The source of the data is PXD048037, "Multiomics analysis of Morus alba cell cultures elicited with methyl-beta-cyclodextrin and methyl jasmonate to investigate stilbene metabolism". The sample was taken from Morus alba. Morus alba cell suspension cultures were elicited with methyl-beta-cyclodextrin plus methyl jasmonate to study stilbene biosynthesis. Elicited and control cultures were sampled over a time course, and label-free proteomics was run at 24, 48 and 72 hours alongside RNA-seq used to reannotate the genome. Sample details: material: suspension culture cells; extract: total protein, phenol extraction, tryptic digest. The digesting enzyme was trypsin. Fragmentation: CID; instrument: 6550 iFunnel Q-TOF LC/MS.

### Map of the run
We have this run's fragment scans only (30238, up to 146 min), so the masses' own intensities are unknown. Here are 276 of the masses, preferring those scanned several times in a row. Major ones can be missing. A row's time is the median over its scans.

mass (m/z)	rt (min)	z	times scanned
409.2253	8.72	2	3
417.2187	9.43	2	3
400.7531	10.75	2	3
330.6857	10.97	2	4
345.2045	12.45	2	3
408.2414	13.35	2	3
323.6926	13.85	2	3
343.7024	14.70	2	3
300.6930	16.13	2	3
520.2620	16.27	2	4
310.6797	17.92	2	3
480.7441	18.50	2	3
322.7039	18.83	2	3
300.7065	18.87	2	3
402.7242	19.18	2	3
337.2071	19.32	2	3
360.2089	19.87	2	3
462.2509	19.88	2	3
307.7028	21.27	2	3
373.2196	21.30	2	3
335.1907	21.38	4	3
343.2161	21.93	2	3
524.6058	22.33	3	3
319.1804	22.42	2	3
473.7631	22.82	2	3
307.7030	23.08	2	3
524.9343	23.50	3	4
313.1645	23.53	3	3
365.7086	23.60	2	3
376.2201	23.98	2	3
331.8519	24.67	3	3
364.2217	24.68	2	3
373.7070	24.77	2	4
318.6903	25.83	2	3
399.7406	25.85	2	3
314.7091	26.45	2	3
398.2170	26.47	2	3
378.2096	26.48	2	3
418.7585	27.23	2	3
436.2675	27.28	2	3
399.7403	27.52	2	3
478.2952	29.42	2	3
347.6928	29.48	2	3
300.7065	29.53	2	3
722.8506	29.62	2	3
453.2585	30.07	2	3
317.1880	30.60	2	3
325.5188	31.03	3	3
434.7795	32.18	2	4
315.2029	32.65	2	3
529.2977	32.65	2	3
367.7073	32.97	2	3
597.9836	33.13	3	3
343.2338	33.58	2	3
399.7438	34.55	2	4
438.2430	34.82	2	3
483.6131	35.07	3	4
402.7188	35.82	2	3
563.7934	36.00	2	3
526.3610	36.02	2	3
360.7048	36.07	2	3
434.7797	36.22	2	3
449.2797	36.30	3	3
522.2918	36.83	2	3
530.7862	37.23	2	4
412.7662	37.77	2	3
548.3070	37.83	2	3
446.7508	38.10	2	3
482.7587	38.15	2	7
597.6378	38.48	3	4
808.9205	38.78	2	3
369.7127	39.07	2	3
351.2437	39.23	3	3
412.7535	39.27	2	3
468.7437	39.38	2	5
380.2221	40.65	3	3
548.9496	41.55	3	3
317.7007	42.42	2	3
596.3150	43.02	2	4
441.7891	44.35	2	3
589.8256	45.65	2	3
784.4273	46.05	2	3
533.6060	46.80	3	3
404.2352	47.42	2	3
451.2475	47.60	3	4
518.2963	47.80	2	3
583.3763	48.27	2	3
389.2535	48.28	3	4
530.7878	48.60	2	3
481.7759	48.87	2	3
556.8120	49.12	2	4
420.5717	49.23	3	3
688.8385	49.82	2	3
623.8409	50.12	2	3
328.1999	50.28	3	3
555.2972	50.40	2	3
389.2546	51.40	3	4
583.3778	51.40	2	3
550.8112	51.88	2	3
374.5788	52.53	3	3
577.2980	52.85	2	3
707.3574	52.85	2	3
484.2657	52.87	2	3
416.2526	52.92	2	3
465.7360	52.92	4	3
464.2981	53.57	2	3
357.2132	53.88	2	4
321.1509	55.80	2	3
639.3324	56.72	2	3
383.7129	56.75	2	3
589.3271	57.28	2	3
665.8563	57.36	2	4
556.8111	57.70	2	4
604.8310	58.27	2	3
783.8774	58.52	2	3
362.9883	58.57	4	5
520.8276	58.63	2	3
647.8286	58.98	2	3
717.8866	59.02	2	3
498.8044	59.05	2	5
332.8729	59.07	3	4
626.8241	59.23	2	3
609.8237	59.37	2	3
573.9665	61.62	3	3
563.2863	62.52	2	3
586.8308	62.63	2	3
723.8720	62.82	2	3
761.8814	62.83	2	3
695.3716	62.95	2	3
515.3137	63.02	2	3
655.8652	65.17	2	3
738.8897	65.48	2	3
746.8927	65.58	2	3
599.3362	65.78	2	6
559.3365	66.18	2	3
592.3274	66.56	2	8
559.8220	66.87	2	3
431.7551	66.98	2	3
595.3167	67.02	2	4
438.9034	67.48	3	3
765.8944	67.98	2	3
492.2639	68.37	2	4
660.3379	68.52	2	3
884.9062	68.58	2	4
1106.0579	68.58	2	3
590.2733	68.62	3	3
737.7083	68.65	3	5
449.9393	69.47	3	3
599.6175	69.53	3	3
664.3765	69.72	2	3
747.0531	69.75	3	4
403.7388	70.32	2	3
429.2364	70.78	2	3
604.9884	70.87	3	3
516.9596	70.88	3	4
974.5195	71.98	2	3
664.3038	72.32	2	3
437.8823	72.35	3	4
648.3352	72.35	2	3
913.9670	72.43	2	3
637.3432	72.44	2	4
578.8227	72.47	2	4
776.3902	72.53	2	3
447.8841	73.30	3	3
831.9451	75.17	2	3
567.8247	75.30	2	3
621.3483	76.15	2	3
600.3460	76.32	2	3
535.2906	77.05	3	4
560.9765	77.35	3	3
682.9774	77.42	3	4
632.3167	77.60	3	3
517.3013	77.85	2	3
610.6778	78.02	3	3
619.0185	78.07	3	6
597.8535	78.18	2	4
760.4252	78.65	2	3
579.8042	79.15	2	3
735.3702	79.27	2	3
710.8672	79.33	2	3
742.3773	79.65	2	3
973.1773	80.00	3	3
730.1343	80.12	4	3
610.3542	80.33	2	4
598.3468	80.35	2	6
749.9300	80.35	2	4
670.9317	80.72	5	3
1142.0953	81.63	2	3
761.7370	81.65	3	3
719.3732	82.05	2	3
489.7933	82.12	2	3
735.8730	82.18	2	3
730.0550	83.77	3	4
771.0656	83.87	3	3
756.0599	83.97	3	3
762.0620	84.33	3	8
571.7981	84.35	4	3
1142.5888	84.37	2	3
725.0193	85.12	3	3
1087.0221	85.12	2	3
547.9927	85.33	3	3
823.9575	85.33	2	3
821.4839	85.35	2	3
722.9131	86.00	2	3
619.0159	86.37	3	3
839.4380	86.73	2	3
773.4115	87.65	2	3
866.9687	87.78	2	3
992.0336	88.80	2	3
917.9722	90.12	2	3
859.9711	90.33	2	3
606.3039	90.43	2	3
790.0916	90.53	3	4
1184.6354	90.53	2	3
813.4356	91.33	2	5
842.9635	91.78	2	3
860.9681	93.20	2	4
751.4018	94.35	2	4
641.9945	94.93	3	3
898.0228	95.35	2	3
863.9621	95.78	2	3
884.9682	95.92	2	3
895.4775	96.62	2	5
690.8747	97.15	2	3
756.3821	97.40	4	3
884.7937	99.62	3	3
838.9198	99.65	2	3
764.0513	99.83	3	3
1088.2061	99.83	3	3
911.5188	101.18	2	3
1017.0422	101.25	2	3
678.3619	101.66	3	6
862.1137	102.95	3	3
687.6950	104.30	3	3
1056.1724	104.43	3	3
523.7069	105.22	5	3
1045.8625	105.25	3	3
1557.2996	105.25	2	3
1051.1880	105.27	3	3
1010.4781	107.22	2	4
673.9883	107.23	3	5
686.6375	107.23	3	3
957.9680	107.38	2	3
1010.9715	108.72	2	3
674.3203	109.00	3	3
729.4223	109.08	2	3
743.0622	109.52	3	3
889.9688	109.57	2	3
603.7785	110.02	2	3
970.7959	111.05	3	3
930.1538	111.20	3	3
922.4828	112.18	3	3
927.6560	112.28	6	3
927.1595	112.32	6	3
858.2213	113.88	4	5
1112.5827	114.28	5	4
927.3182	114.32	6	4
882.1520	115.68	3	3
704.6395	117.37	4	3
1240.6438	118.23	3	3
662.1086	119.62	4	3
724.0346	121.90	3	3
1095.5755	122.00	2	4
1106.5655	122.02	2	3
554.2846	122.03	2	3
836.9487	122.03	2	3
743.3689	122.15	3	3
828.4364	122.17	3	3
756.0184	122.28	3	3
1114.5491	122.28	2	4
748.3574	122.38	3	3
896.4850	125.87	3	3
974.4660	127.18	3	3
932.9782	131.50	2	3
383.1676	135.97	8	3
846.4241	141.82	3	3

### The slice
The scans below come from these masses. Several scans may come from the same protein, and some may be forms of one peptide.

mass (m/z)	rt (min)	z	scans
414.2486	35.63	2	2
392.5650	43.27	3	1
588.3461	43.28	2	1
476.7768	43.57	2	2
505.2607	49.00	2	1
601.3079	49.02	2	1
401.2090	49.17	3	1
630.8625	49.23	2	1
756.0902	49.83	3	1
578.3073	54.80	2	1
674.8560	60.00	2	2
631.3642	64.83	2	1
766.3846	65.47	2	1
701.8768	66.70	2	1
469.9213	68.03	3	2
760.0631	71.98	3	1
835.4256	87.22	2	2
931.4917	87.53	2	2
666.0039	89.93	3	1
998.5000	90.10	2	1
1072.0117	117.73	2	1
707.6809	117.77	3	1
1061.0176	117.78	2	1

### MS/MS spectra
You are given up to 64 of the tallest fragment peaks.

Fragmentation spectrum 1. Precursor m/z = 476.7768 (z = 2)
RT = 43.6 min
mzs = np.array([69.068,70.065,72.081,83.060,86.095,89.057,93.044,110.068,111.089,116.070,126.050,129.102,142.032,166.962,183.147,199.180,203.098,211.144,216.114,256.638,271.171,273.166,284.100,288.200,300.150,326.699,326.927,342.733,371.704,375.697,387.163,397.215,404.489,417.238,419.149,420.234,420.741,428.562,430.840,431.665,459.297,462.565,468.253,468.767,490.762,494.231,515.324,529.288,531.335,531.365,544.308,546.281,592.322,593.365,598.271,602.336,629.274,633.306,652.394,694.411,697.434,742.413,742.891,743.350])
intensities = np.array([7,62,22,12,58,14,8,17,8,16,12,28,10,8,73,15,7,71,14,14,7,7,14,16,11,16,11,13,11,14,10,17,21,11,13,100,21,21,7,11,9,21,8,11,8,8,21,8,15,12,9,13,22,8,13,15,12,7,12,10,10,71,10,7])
Leading candidate: LPPVEEIR 0.95
Annotated peaks:
70.065  Imm-P
72.081  Imm-V
86.095  Imm-L/I
183.147  a(2)
211.144  b(2)
271.171  y(2)-NH3
288.200  y(2)
371.704  y(6)(2+)
417.238  y(3)
420.234  y(7)(2+)
468.253  precursor-NH3(2+)
546.281  y(4)
742.413  y(6)

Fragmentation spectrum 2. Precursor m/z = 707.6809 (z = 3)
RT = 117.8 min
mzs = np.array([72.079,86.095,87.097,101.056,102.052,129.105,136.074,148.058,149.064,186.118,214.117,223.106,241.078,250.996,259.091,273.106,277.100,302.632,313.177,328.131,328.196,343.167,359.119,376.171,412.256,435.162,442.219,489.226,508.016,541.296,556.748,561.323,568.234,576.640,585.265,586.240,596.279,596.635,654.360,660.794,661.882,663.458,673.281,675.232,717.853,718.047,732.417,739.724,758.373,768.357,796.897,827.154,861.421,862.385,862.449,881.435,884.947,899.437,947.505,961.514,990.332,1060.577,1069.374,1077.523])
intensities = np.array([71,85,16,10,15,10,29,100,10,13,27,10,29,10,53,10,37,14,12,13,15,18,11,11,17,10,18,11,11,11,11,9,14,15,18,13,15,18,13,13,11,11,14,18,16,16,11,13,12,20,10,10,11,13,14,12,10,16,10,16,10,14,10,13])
Leading candidate: EDNNLSLIEYELVNVVEE 0.90
Annotated peaks:
72.079  Imm-V
86.095  Imm-L/I
87.097  Imm-L/I M+1
136.074  Imm-Y
148.058  y(1)
214.117  int VN
259.091  y(2)-H2O
277.100  y(2)
359.119  b(3)
376.171  y(3)
568.234  b(5)-H2O
586.240  b(5)
673.281  b(6)
768.357  b(7)-H2O
881.435  b(8)-H2O
899.437  b(8)

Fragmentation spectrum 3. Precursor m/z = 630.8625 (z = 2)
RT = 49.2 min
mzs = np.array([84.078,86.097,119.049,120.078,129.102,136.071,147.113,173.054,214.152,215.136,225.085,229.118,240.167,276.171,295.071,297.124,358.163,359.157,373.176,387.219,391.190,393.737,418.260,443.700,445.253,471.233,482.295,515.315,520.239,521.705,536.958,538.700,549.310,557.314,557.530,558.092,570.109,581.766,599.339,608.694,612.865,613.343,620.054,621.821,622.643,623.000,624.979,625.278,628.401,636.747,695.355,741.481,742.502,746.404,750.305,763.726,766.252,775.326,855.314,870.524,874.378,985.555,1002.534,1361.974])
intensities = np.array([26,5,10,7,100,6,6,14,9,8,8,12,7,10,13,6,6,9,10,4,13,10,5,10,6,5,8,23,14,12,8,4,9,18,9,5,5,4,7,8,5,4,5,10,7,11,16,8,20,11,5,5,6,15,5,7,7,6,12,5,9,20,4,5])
Leading candidate: FKDEIIPVATK 0.99
Annotated peaks:
86.097  Imm-L/I
120.078  Imm-F
129.102  y(1)-H2O
147.113  y(1)
276.171  b(2)
418.260  y(4)
515.315  y(5)
520.239  b(4)
628.401  y(6)
741.481  y(7)
746.404  b(6)
870.524  y(8)
985.555  y(9)

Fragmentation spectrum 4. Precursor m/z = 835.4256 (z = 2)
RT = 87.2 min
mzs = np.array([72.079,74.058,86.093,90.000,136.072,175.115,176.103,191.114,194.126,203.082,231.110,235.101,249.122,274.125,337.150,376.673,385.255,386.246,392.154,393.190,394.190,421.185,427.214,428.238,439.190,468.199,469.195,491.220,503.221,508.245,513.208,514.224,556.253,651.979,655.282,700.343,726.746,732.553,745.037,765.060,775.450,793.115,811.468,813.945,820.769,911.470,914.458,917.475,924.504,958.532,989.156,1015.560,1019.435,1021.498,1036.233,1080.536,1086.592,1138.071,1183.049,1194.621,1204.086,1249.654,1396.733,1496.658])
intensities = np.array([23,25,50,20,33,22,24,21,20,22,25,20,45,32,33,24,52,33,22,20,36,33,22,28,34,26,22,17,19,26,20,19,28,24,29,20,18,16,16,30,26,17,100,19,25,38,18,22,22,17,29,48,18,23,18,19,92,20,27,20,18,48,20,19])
Leading candidate: MAAFYAGFPETVPIR 0.99
Annotated peaks:
72.079  Imm-V
203.082  b(2)
274.125  b(3)
385.255  y(3)
421.185  b(4)
655.282  b(6)
811.468  y(7)
958.532  y(8)
1015.560  y(9)
1086.592  y(10)
1249.654  y(11)
1396.733  y(12)

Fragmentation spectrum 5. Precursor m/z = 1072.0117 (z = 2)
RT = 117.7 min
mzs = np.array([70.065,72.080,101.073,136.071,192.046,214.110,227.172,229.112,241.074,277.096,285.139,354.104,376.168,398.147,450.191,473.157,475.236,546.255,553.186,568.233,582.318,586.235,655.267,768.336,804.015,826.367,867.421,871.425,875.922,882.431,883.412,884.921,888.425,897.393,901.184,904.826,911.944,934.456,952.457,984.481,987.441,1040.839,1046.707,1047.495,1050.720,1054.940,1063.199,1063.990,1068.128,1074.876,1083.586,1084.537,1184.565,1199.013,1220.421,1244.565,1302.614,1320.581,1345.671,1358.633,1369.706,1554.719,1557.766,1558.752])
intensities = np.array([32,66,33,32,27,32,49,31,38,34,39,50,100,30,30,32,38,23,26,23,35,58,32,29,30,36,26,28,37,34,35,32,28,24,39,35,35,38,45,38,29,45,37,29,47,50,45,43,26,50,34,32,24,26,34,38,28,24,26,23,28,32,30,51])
Leading candidate: EDNNLSLIEYELVNVVEE plus a sodium ion in place of a proton (+21.982 Da), site not determined 0.40
Annotated peaks:
72.080  Imm-V
277.096  y(2)
376.168  y(3)
473.157  b(4)
475.236  y(4)
568.233  b(5)-H2O
586.235  b(5)
655.267  b(6)-H2O
768.336  b(7)-H2O
882.431  b(8)-NH3
934.456  y(8)-H2O
952.457  y(8)
1244.565  y(10)
1554.719  b(13)
1557.766  y(13)

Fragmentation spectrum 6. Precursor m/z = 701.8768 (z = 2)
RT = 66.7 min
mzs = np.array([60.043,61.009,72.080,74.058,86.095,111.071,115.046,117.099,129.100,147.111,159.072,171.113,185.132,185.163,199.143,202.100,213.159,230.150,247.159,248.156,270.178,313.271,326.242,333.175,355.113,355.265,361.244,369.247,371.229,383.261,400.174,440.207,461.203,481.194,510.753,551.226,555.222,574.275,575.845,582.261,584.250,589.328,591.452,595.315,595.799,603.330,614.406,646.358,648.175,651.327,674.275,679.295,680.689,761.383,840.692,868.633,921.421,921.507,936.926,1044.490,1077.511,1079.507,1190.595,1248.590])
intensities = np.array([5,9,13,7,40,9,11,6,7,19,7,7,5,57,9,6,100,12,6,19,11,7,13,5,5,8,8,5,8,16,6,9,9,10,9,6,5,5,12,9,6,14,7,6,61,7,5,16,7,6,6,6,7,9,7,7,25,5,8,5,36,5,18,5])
Leading candidate: IVIGVC(cam)DGPMLTK 0.99
Annotated peaks:
72.080  Imm-V
86.095  Imm-L/I
147.111  y(1)
171.113  int IG
185.163  a(2)
213.159  b(2)
230.150  y(2)-H2O
248.156  y(2)
270.178  int VIG
326.242  b(3)
361.244  y(3)
369.247  int VIGV
383.261  b(4)
461.203  y(8)(2+)
510.753  y(9)(2+)
589.328  y(5)
595.799  y(11)(2+)
646.358  y(6)
761.383  y(7)
921.421  y(8)
1077.511  y(10)
1190.595  y(11)

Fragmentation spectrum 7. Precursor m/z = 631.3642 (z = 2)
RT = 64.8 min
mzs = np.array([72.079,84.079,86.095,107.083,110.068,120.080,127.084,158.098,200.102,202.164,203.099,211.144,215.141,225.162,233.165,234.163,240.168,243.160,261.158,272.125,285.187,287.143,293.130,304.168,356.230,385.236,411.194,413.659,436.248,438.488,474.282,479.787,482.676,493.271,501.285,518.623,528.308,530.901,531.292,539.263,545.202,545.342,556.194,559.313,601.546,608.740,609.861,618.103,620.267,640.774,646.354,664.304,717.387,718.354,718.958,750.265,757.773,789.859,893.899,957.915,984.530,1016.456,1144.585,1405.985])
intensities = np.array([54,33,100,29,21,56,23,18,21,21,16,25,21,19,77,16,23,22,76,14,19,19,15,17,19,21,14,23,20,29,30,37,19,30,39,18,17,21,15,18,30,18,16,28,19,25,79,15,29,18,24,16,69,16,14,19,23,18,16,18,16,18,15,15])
Leading candidate: LFLK(carb)ASAELAR 0.35
Annotated peaks:
86.095  Imm-L/I
120.080  Imm-F
233.165  a(2)
261.158  b(2)
356.230  b(3)-H2O
501.285  y(9)(2+)
528.308  b(4)-NH3
545.342  b(4)
559.313  y(5)
646.354  y(6)
717.387  y(7)
984.530  y(9)-NH3

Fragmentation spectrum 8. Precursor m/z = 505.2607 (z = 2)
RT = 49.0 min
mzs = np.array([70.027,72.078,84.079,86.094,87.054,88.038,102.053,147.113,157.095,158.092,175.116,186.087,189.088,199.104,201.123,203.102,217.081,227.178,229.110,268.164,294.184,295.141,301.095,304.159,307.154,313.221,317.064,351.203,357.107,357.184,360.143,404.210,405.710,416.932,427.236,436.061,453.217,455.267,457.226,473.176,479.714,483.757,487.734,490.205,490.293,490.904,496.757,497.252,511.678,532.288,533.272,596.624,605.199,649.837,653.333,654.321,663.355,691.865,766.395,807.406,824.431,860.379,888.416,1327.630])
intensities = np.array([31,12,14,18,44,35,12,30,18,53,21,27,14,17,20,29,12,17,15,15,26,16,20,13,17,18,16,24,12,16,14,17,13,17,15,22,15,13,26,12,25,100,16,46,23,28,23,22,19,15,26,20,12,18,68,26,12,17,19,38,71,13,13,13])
Leading candidate: NAK(carb)IDMFK 0.90
Annotated peaks:
84.079  Imm-K-NH3
86.094  Imm-L/I
88.038  Imm-D
147.113  y(1)
158.092  a(2)
186.087  b(2)
294.184  y(2)
357.184  b(3)
404.210  y(6)-NH3(2+)
653.333  y(5)
807.406  y(6)-NH3
824.431  y(6)

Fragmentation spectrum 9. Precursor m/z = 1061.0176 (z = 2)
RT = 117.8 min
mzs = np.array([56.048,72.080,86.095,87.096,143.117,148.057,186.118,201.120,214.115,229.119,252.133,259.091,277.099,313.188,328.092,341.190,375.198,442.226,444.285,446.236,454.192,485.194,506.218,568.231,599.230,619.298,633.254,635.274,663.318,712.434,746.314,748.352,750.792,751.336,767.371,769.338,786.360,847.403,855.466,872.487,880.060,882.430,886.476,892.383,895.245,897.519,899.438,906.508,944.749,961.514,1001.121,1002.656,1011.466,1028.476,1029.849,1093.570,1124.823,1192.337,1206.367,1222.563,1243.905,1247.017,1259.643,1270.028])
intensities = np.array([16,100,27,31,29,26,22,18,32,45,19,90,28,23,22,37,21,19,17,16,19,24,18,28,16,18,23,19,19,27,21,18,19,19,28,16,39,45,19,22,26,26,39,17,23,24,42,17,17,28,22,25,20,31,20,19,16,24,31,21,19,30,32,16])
Same neutral mass as scan 2, in a different charge state and at about the same time. The peaks in common include that scan's b(8), y(1) and y(2).
Leading candidate: EDNNLSLIEYELVNVVEE 0.60
Annotated peaks:
72.080  Imm-V
86.095  Imm-L/I
148.057  y(1)
259.091  y(2)-H2O
277.099  y(2)
442.226  int NVVE
568.231  b(5)-H2O
769.338  b(7)-NH3
786.360  b(7)
899.438  b(8)
1011.466  b(9)-NH3
1028.476  b(9)
1222.563  y(10)

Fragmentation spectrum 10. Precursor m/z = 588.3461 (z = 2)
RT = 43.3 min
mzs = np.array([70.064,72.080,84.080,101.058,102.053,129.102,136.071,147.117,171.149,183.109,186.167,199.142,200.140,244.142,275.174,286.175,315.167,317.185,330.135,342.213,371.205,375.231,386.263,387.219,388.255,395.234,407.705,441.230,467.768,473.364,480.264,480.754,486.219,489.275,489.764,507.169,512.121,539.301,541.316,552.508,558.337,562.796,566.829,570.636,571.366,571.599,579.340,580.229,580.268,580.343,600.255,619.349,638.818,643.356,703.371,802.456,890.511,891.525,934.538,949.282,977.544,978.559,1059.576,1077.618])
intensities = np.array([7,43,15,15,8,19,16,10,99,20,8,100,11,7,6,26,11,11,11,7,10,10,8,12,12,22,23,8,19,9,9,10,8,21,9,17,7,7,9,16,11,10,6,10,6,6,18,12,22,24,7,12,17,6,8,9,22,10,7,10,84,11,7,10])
Leading candidate: VVSTK(carb)MVLQK 0.85
Annotated peaks:
72.080  Imm-V
84.080  Imm-K-NH3
129.102  y(1)-H2O
171.149  a(2)
199.142  b(2)
275.174  y(2)
286.175  b(3)
387.219  b(4)
388.255  y(3)
395.234  y(6)(2+)
489.275  y(8)(2+)
579.340  precursor-H2O(2+)
890.511  y(7)
977.544  y(8)
1059.576  y(9)-NH3

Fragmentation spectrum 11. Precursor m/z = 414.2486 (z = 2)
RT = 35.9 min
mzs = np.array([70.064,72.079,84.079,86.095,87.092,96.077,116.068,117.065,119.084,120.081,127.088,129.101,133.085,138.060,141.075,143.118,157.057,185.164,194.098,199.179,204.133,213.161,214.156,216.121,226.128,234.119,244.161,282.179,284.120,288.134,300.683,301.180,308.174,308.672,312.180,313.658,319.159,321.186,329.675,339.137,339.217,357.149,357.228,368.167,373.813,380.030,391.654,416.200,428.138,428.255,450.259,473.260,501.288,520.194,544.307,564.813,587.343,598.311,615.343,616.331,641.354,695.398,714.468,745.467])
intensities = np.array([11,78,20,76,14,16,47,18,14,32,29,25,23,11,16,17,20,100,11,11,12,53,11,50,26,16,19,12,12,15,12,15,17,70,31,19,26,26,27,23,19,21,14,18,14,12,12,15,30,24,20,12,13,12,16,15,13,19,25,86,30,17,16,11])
Leading candidate: unknown

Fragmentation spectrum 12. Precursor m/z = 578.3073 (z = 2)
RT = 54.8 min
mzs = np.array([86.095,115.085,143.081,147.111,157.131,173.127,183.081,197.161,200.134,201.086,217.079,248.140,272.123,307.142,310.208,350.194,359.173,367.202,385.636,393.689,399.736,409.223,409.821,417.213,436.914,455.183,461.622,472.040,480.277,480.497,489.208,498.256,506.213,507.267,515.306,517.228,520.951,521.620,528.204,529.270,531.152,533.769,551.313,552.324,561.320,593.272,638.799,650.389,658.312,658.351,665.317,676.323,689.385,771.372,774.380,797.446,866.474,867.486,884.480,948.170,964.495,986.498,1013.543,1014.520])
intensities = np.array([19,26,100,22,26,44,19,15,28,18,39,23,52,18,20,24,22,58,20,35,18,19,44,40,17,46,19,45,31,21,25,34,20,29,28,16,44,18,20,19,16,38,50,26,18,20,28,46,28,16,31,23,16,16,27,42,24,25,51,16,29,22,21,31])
Leading candidate: AAESFVAIGYK 0.99
Annotated peaks:
86.095  Imm-L/I
115.085  a(2)
143.081  b(2)
147.111  y(1)
272.123  b(3)
367.202  y(3)
480.277  y(4)
498.256  y(9)-H2O(2+)
506.213  b(5)
507.267  y(9)(2+)
533.769  y(10)-H2O(2+)
551.313  y(5)
650.389  y(6)
658.312  b(7)-H2O
676.323  b(7)
797.446  y(7)
866.474  y(8)-H2O
884.480  y(8)
1013.543  y(9)

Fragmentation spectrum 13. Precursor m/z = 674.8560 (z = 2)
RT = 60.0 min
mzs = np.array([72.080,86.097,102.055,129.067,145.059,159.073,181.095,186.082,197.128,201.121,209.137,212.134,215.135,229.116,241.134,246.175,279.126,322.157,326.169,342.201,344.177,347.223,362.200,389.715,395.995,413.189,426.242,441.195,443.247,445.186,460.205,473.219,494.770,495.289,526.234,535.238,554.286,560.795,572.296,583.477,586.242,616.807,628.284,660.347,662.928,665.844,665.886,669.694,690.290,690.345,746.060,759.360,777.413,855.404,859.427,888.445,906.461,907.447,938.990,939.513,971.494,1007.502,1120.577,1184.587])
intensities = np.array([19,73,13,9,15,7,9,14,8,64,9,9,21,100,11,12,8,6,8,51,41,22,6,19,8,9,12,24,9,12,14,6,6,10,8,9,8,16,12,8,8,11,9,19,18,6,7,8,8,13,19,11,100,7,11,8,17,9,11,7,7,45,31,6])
Leading candidate: VEITEPADFTVK 0.99
Annotated peaks:
72.080  Imm-V
86.097  Imm-L/I
102.055  Imm-E
201.121  a(2)
229.116  b(2)
326.169  int EIT-H2O
342.201  b(3)
344.177  int EIT
347.223  y(3)
443.247  b(4)
473.219  int EITE
554.286  b(5)-H2O
560.795  y(10)(2+)
572.296  b(5)
616.807  y(11)-NH3(2+)
665.844  precursor-H2O(2+)
777.413  y(7)
855.404  b(8)
888.445  y(8)-H2O
906.461  y(8)
1007.502  y(9)
1120.577  y(10)
1184.587  b(11)-H2O

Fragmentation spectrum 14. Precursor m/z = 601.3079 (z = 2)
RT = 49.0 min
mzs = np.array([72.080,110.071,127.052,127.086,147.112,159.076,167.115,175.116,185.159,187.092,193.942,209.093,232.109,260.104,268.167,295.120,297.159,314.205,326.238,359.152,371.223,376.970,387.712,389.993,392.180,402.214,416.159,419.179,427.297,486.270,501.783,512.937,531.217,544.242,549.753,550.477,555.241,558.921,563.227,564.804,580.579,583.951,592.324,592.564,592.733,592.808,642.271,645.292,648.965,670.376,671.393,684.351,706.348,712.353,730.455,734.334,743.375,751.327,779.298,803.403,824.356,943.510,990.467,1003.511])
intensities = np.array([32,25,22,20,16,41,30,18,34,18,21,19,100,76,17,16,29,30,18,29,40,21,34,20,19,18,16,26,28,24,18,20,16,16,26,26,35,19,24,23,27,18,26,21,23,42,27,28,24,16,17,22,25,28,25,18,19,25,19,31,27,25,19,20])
Leading candidate: C(cam)VATLLHEMK 0.60
Annotated peaks:
72.080  Imm-V
110.071  Imm-H
147.112  y(1)
232.109  a(2)
260.104  b(2)

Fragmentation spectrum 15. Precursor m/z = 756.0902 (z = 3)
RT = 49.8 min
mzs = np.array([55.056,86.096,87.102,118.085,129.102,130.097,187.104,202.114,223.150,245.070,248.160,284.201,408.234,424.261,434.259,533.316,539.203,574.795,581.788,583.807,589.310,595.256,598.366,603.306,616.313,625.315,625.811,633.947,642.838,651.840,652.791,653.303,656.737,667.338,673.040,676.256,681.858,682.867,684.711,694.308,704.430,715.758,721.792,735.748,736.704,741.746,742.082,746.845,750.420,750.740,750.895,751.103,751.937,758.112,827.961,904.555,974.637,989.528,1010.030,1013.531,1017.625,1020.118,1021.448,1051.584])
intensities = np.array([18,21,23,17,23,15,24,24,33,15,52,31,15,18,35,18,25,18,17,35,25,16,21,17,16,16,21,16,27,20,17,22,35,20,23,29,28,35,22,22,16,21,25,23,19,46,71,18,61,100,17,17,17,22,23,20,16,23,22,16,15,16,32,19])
Leading candidate: VDQLRPGTSGHTLTVK(carb)VVSTK 0.40
Annotated peaks:
86.096  Imm-L/I
129.102  y(1)-H2O
187.104  a(2)
248.160  y(2)
434.259  y(4)
574.795  b(11)(2+)
616.313  b(12)-H2O(2+)
625.315  b(12)(2+)
625.811  b(12)(2+) M+1
681.858  b(13)(2+)
704.430  y(6)
750.420  precursor-NH3(3+)
827.961  y(16)(2+)
904.555  y(8)
1017.625  y(9)

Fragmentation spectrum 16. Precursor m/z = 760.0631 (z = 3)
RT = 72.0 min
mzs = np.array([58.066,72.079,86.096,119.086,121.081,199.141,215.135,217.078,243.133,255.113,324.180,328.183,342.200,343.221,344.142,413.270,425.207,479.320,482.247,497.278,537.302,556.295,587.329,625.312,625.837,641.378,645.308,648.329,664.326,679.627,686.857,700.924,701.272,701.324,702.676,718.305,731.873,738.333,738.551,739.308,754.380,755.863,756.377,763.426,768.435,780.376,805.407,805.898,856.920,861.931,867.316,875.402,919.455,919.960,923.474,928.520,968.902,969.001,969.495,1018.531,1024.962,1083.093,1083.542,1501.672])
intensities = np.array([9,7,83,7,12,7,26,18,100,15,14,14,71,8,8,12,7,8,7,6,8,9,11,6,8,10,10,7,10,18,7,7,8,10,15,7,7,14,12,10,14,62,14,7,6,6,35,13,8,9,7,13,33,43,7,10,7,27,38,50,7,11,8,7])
Leading candidate: IEVVDLVSEGSSGDKLSSSTLR 0.90
Annotated peaks:
72.079  Imm-V
86.096  Imm-L/I
199.141  int VV
215.135  a(2)
243.133  b(2)
328.183  int EVV
342.200  b(3)
556.295  b(5)
754.380  precursor-NH3(3+)
755.863  y(15)(2+)
763.426  y(7)
768.435  b(7)
805.407  y(16)(2+)
805.898  b(16)-H2O(2+)
861.931  y(17)(2+)
919.455  y(18)(2+)
919.960  y(18)(2+) M+1
969.001  y(19)(2+)
969.495  y(19)(2+) M+1
1018.531  y(20)(2+)

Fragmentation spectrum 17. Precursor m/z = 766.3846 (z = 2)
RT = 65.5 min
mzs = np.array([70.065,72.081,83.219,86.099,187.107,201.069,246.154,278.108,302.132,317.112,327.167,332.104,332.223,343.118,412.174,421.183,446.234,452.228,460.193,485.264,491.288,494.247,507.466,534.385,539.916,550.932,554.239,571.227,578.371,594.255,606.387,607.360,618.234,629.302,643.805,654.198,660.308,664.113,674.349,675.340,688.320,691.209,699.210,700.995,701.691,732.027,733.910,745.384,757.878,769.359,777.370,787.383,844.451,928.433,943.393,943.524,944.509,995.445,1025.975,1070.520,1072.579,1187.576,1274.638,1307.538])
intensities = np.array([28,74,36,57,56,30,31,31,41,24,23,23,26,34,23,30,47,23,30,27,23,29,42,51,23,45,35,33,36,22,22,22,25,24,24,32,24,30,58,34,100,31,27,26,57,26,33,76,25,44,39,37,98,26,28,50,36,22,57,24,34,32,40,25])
Leading candidate: SAVSDEVVAEVEAAR 0.98
Annotated peaks:
72.081  Imm-V
246.154  y(2)
327.167  b(4)-H2O
446.234  y(4)
571.227  b(6)-H2O
629.302  y(12)-NH3(2+)
674.349  y(6)
688.320  b(7)
745.384  y(7)
757.878  precursor-NH3(2+)
769.359  b(8)-H2O
787.383  b(8)
844.451  y(8)
943.524  y(9)
1072.579  y(10)
1187.576  y(11)
1274.638  y(12)

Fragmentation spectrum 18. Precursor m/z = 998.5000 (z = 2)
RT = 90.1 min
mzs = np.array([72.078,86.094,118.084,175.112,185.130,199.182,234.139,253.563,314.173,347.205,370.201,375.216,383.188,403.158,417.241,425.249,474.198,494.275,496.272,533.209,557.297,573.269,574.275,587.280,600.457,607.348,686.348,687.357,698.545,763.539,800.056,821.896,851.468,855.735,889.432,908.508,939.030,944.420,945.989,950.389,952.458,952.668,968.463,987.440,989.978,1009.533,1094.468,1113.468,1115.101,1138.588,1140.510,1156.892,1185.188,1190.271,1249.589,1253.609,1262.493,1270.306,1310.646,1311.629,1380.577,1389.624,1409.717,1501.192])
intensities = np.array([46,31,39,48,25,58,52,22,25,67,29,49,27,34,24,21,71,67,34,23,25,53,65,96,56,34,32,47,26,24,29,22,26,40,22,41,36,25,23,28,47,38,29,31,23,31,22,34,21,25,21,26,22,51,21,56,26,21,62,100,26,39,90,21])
Leading candidate: IAEC(cam)LVGDETGMIIFTAR 0.99
Annotated peaks:
72.078  Imm-V
86.094  Imm-L/I
185.130  b(2)
314.173  b(3)
347.205  y(3)
474.198  b(4)
494.275  y(4)
496.272  y(9)-H2O(2+)
587.280  b(5)
607.348  y(5)
686.348  b(6)
851.468  y(7)
908.508  y(8)
987.440  b(9)
989.978  precursor-NH3(2+)
1009.533  y(9)
1138.588  y(10)
1253.609  y(11)
1310.646  y(12)
1389.624  b(13)
1409.717  y(13)

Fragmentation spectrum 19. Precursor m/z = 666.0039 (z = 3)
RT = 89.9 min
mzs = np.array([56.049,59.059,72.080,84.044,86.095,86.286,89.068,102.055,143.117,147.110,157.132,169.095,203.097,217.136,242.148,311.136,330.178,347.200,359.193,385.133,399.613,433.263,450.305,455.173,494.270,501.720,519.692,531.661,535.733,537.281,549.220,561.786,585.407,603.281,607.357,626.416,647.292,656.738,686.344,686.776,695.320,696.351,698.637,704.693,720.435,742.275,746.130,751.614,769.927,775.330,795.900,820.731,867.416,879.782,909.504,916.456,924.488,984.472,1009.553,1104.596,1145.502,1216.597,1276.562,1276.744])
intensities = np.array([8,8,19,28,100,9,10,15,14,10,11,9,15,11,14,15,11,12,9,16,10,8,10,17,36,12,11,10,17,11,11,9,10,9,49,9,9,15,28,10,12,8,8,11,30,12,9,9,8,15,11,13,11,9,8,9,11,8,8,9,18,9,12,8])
The same neutral mass as scan 18, in a different charge state and at about the same time. Shared peaks include that scan's b(6), y(3), y(4), y(5) and y(9).
Leading candidate: IAEC(cam)LVGDETGMIIFTAR 0.90
Annotated peaks:
72.080  Imm-V
84.044  Imm-E-H2O
86.095  Imm-L/I
102.055  Imm-E
157.132  a(2)
330.178  y(3)-NH3
347.200  y(3)
494.270  y(4)
607.357  y(5)
686.344  b(6)
696.351  y(13)-H2O(2+)
720.435  y(6)
1009.553  y(9)
1145.502  b(11)
1276.562  b(12)

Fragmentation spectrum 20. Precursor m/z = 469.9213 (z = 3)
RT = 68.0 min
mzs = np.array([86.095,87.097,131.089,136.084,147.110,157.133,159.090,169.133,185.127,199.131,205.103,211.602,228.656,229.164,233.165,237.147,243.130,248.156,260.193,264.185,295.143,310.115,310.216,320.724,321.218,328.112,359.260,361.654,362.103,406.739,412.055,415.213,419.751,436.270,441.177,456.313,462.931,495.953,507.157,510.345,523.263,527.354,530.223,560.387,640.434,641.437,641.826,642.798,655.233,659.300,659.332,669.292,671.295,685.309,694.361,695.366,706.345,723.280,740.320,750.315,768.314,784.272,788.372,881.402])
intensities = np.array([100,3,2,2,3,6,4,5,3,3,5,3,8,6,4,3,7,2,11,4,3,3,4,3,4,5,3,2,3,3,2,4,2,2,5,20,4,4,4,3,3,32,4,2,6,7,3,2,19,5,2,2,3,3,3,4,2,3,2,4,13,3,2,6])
Leading candidate: DTHADDLLAPVLK 0.99
Annotated peaks:
86.095  Imm-L/I
87.097  Imm-L/I M+1
157.133  int LA-CO
185.127  int LA
260.193  y(2)
264.185  y(5)(2+)
320.724  y(6)(2+)
359.260  y(3)
456.313  y(4)
527.354  y(5)
640.434  y(6)
655.233  b(6)
740.320  a(7)
750.315  b(7)-H2O
768.314  b(7)
881.402  b(8)

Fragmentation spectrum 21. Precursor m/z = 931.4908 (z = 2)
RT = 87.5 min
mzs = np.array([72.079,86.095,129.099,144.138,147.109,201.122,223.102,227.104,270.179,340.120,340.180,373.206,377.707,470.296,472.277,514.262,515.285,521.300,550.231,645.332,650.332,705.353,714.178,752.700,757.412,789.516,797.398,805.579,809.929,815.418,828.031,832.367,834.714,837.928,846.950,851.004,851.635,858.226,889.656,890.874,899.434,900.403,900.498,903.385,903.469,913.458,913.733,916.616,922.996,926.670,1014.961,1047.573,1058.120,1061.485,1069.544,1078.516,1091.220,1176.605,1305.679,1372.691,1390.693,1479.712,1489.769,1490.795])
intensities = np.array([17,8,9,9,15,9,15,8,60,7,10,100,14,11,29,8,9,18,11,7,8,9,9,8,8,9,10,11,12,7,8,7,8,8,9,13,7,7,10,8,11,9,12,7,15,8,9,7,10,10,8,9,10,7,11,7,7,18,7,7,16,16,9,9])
Leading candidate: LGVLSSEEFDTLVVPEK 0.99
Annotated peaks:
72.079  Imm-V
86.095  Imm-L/I
147.109  y(1)
201.122  int LS
270.179  b(3)
373.206  y(3)
470.296  b(5)
472.277  y(4)
515.285  y(9)-H2O(2+)
797.398  b(8)-H2O
815.418  b(8)
837.928  y(15)-NH3(2+)
900.498  y(8)
1047.573  y(9)
1176.605  y(10)
1372.691  b(13)-H2O
1390.693  b(13)
1479.712  y(13)
1489.769  b(14)

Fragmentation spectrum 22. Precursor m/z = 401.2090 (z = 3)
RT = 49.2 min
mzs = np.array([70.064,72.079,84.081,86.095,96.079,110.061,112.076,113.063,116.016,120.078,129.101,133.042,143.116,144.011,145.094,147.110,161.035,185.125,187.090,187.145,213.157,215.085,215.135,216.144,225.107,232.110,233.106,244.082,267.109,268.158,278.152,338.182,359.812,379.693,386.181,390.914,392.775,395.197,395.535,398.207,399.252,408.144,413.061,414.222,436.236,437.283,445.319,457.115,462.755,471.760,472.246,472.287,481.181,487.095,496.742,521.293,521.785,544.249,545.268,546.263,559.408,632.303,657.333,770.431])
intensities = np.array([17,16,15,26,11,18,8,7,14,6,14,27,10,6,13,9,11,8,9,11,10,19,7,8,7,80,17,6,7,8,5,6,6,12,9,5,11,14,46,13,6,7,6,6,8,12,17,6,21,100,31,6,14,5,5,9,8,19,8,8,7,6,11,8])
Leading candidate: C(cam)VATLLHEMK 0.99
Annotated peaks:
72.079  Imm-V
84.081  Imm-K-NH3
86.095  Imm-L/I
129.101  y(1)-H2O
133.042  a(1)
147.110  y(1)
215.135  int TL
232.110  a(2)
267.109  int HE
278.152  y(2)
395.197  precursor-H2O(3+)
395.535  precursor-NH3(3+)
398.207  b(7)(2+)
436.236  y(7)(2+)
462.755  y(8)-H2O(2+)
471.760  y(8)(2+)
521.293  y(9)(2+)
544.249  y(4)
545.268  b(5)
657.333  y(5)
770.431  y(6)

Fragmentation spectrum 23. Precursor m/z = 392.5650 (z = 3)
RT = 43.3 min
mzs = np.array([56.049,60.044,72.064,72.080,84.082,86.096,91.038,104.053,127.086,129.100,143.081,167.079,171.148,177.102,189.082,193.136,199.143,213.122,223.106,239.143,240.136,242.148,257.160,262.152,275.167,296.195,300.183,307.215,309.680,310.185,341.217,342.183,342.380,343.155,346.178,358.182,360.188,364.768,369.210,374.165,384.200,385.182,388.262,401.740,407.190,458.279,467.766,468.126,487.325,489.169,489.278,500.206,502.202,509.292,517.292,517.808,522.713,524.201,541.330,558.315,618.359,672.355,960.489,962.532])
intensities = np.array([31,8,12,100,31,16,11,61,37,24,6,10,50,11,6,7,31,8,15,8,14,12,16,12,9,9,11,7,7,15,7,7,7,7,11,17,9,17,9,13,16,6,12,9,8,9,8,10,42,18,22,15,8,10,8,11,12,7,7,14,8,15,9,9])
Same neutral mass as scan 10, in a different charge state and at about the same time. Recurring here: that scan's b(2), y(2), y(3) and y(8)(2+).
Leading candidate: VVSTK(carb)MVLQK 0.90
Annotated peaks:
60.044  Imm-S
72.080  Imm-V
84.082  Imm-K-NH3
86.096  Imm-L/I
104.053  Imm-M
129.100  y(1)-H2O
171.148  a(2)
199.143  b(2)
257.160  y(2)-H2O
275.167  y(2)
309.680  y(5)(2+)
341.217  int VLQ
360.188  int STK(carb)
369.210  b(4)-H2O
388.262  y(3)
487.325  y(4)
489.278  y(8)(2+)
558.315  b(5)
618.359  y(5)

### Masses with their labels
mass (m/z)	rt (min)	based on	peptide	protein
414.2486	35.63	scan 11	no label	-
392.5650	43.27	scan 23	VVSTK(carb)MVLQK	Single-stranded DNA binding protein Ssb-like OB fold domain-containing protein (W9RCR1)
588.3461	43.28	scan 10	VVSTK(carb)MVLQK	Single-stranded DNA binding protein Ssb-like OB fold domain-containing protein (W9RCR1)
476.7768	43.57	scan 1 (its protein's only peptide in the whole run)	LPPVEEIR	DUF2470 domain-containing protein (W9QLY3) (rests on one peptide)
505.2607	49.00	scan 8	NAK(carb)IDMFK	Single-stranded DNA binding protein Ssb-like OB fold domain-containing protein (W9RCR1)
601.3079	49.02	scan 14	C(cam)VATLLHEMK (uncertain)	acetyl-CoA C-acyltransferase (W9RJR4), if the peptide is right
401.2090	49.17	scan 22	C(cam)VATLLHEMK	acetyl-CoA C-acyltransferase (W9RJR4)
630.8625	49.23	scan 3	FKDEIIPVATK	acetyl-CoA C-acyltransferase (W9RJR4)
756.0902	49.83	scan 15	VDQLRPGTSGHTLTVK(carb)VVSTK (only a guess)	Single-stranded DNA binding protein Ssb-like OB fold domain-containing protein (W9RCR1), if the peptide is right
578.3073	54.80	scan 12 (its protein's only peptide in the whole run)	AAESFVAIGYK	Uncharacterized protein (W9QYE9) (rests on one peptide)
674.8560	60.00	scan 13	VEITEPADFTVK	Single-stranded DNA binding protein Ssb-like OB fold domain-containing protein (W9RCR1)
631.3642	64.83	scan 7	LFLK(carb)ASAELAR (only a guess)	pantetheine-phosphate adenylyltransferase (W9QYS2), if the peptide is right
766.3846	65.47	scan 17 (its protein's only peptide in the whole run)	SAVSDEVVAEVEAAR	Interactor of constitutive active ROPs 3 (W9RVZ4) (rests on one peptide)
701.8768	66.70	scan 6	IVIGVC(cam)DGPMLTK	pantetheine-phosphate adenylyltransferase (W9QYS2)
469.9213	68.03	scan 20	DTHADDLLAPVLK	acetyl-CoA C-acyltransferase (W9RJR4)
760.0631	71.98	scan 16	IEVVDLVSEGSSGDKLSSSTLR	pantetheine-phosphate adenylyltransferase (W9QYS2)
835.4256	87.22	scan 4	MAAFYAGFPETVPIR	acetyl-CoA C-acyltransferase (W9RJR4)
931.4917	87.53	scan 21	LGVLSSEEFDTLVVPEK	fumarate hydratase (W9RTY2)
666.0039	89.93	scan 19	IAEC(cam)LVGDETGMIIFTAR	Single-stranded DNA binding protein Ssb-like OB fold domain-containing protein (W9RCR1)
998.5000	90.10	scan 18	IAEC(cam)LVGDETGMIIFTAR	Single-stranded DNA binding protein Ssb-like OB fold domain-containing protein (W9RCR1)
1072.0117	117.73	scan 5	EDNNLSLIEYELVNVVEE and a sodium ion in place of a proton (+21.982 Da), position not fixed by the fragments (only a guess)	Single-stranded DNA binding protein Ssb-like OB fold domain-containing protein (W9RCR1), if the peptide is right
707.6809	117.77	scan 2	EDNNLSLIEYELVNVVEE	Single-stranded DNA binding protein Ssb-like OB fold domain-containing protein (W9RCR1)
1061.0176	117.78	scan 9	EDNNLSLIEYELVNVVEE (uncertain)	Single-stranded DNA binding protein Ssb-like OB fold domain-containing protein (W9RCR1), if the peptide is right

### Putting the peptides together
- Scans 2, 8, 10, 13, 18, 19 and 23: 5 peptides of Single-stranded DNA binding protein Ssb-like OB fold domain-containing protein (L484_027775, W9RCR1, Morus notabilis). These scans cover residues 32-41, 54-71, 109-116 and 129-158 of its 158 residues. Scans 5, 9 and 15 may belong here too.
- Scans 3, 4, 20 and 22: 4 peptides of acetyl-CoA C-acyltransferase (L484_017921, W9RJR4, Morus notabilis). These scans cover residues 74-86, 120-134, 236-246 and 404-413 of its 464 residues. Scan 14 may belong here too.
- Scans 6 and 16: 2 peptides of pantetheine-phosphate adenylyltransferase (L484_014601, W9QYS2, Morus notabilis). These scans cover residues 50-62 and 140-161 of its 487 residues. Scan 7 may belong here too.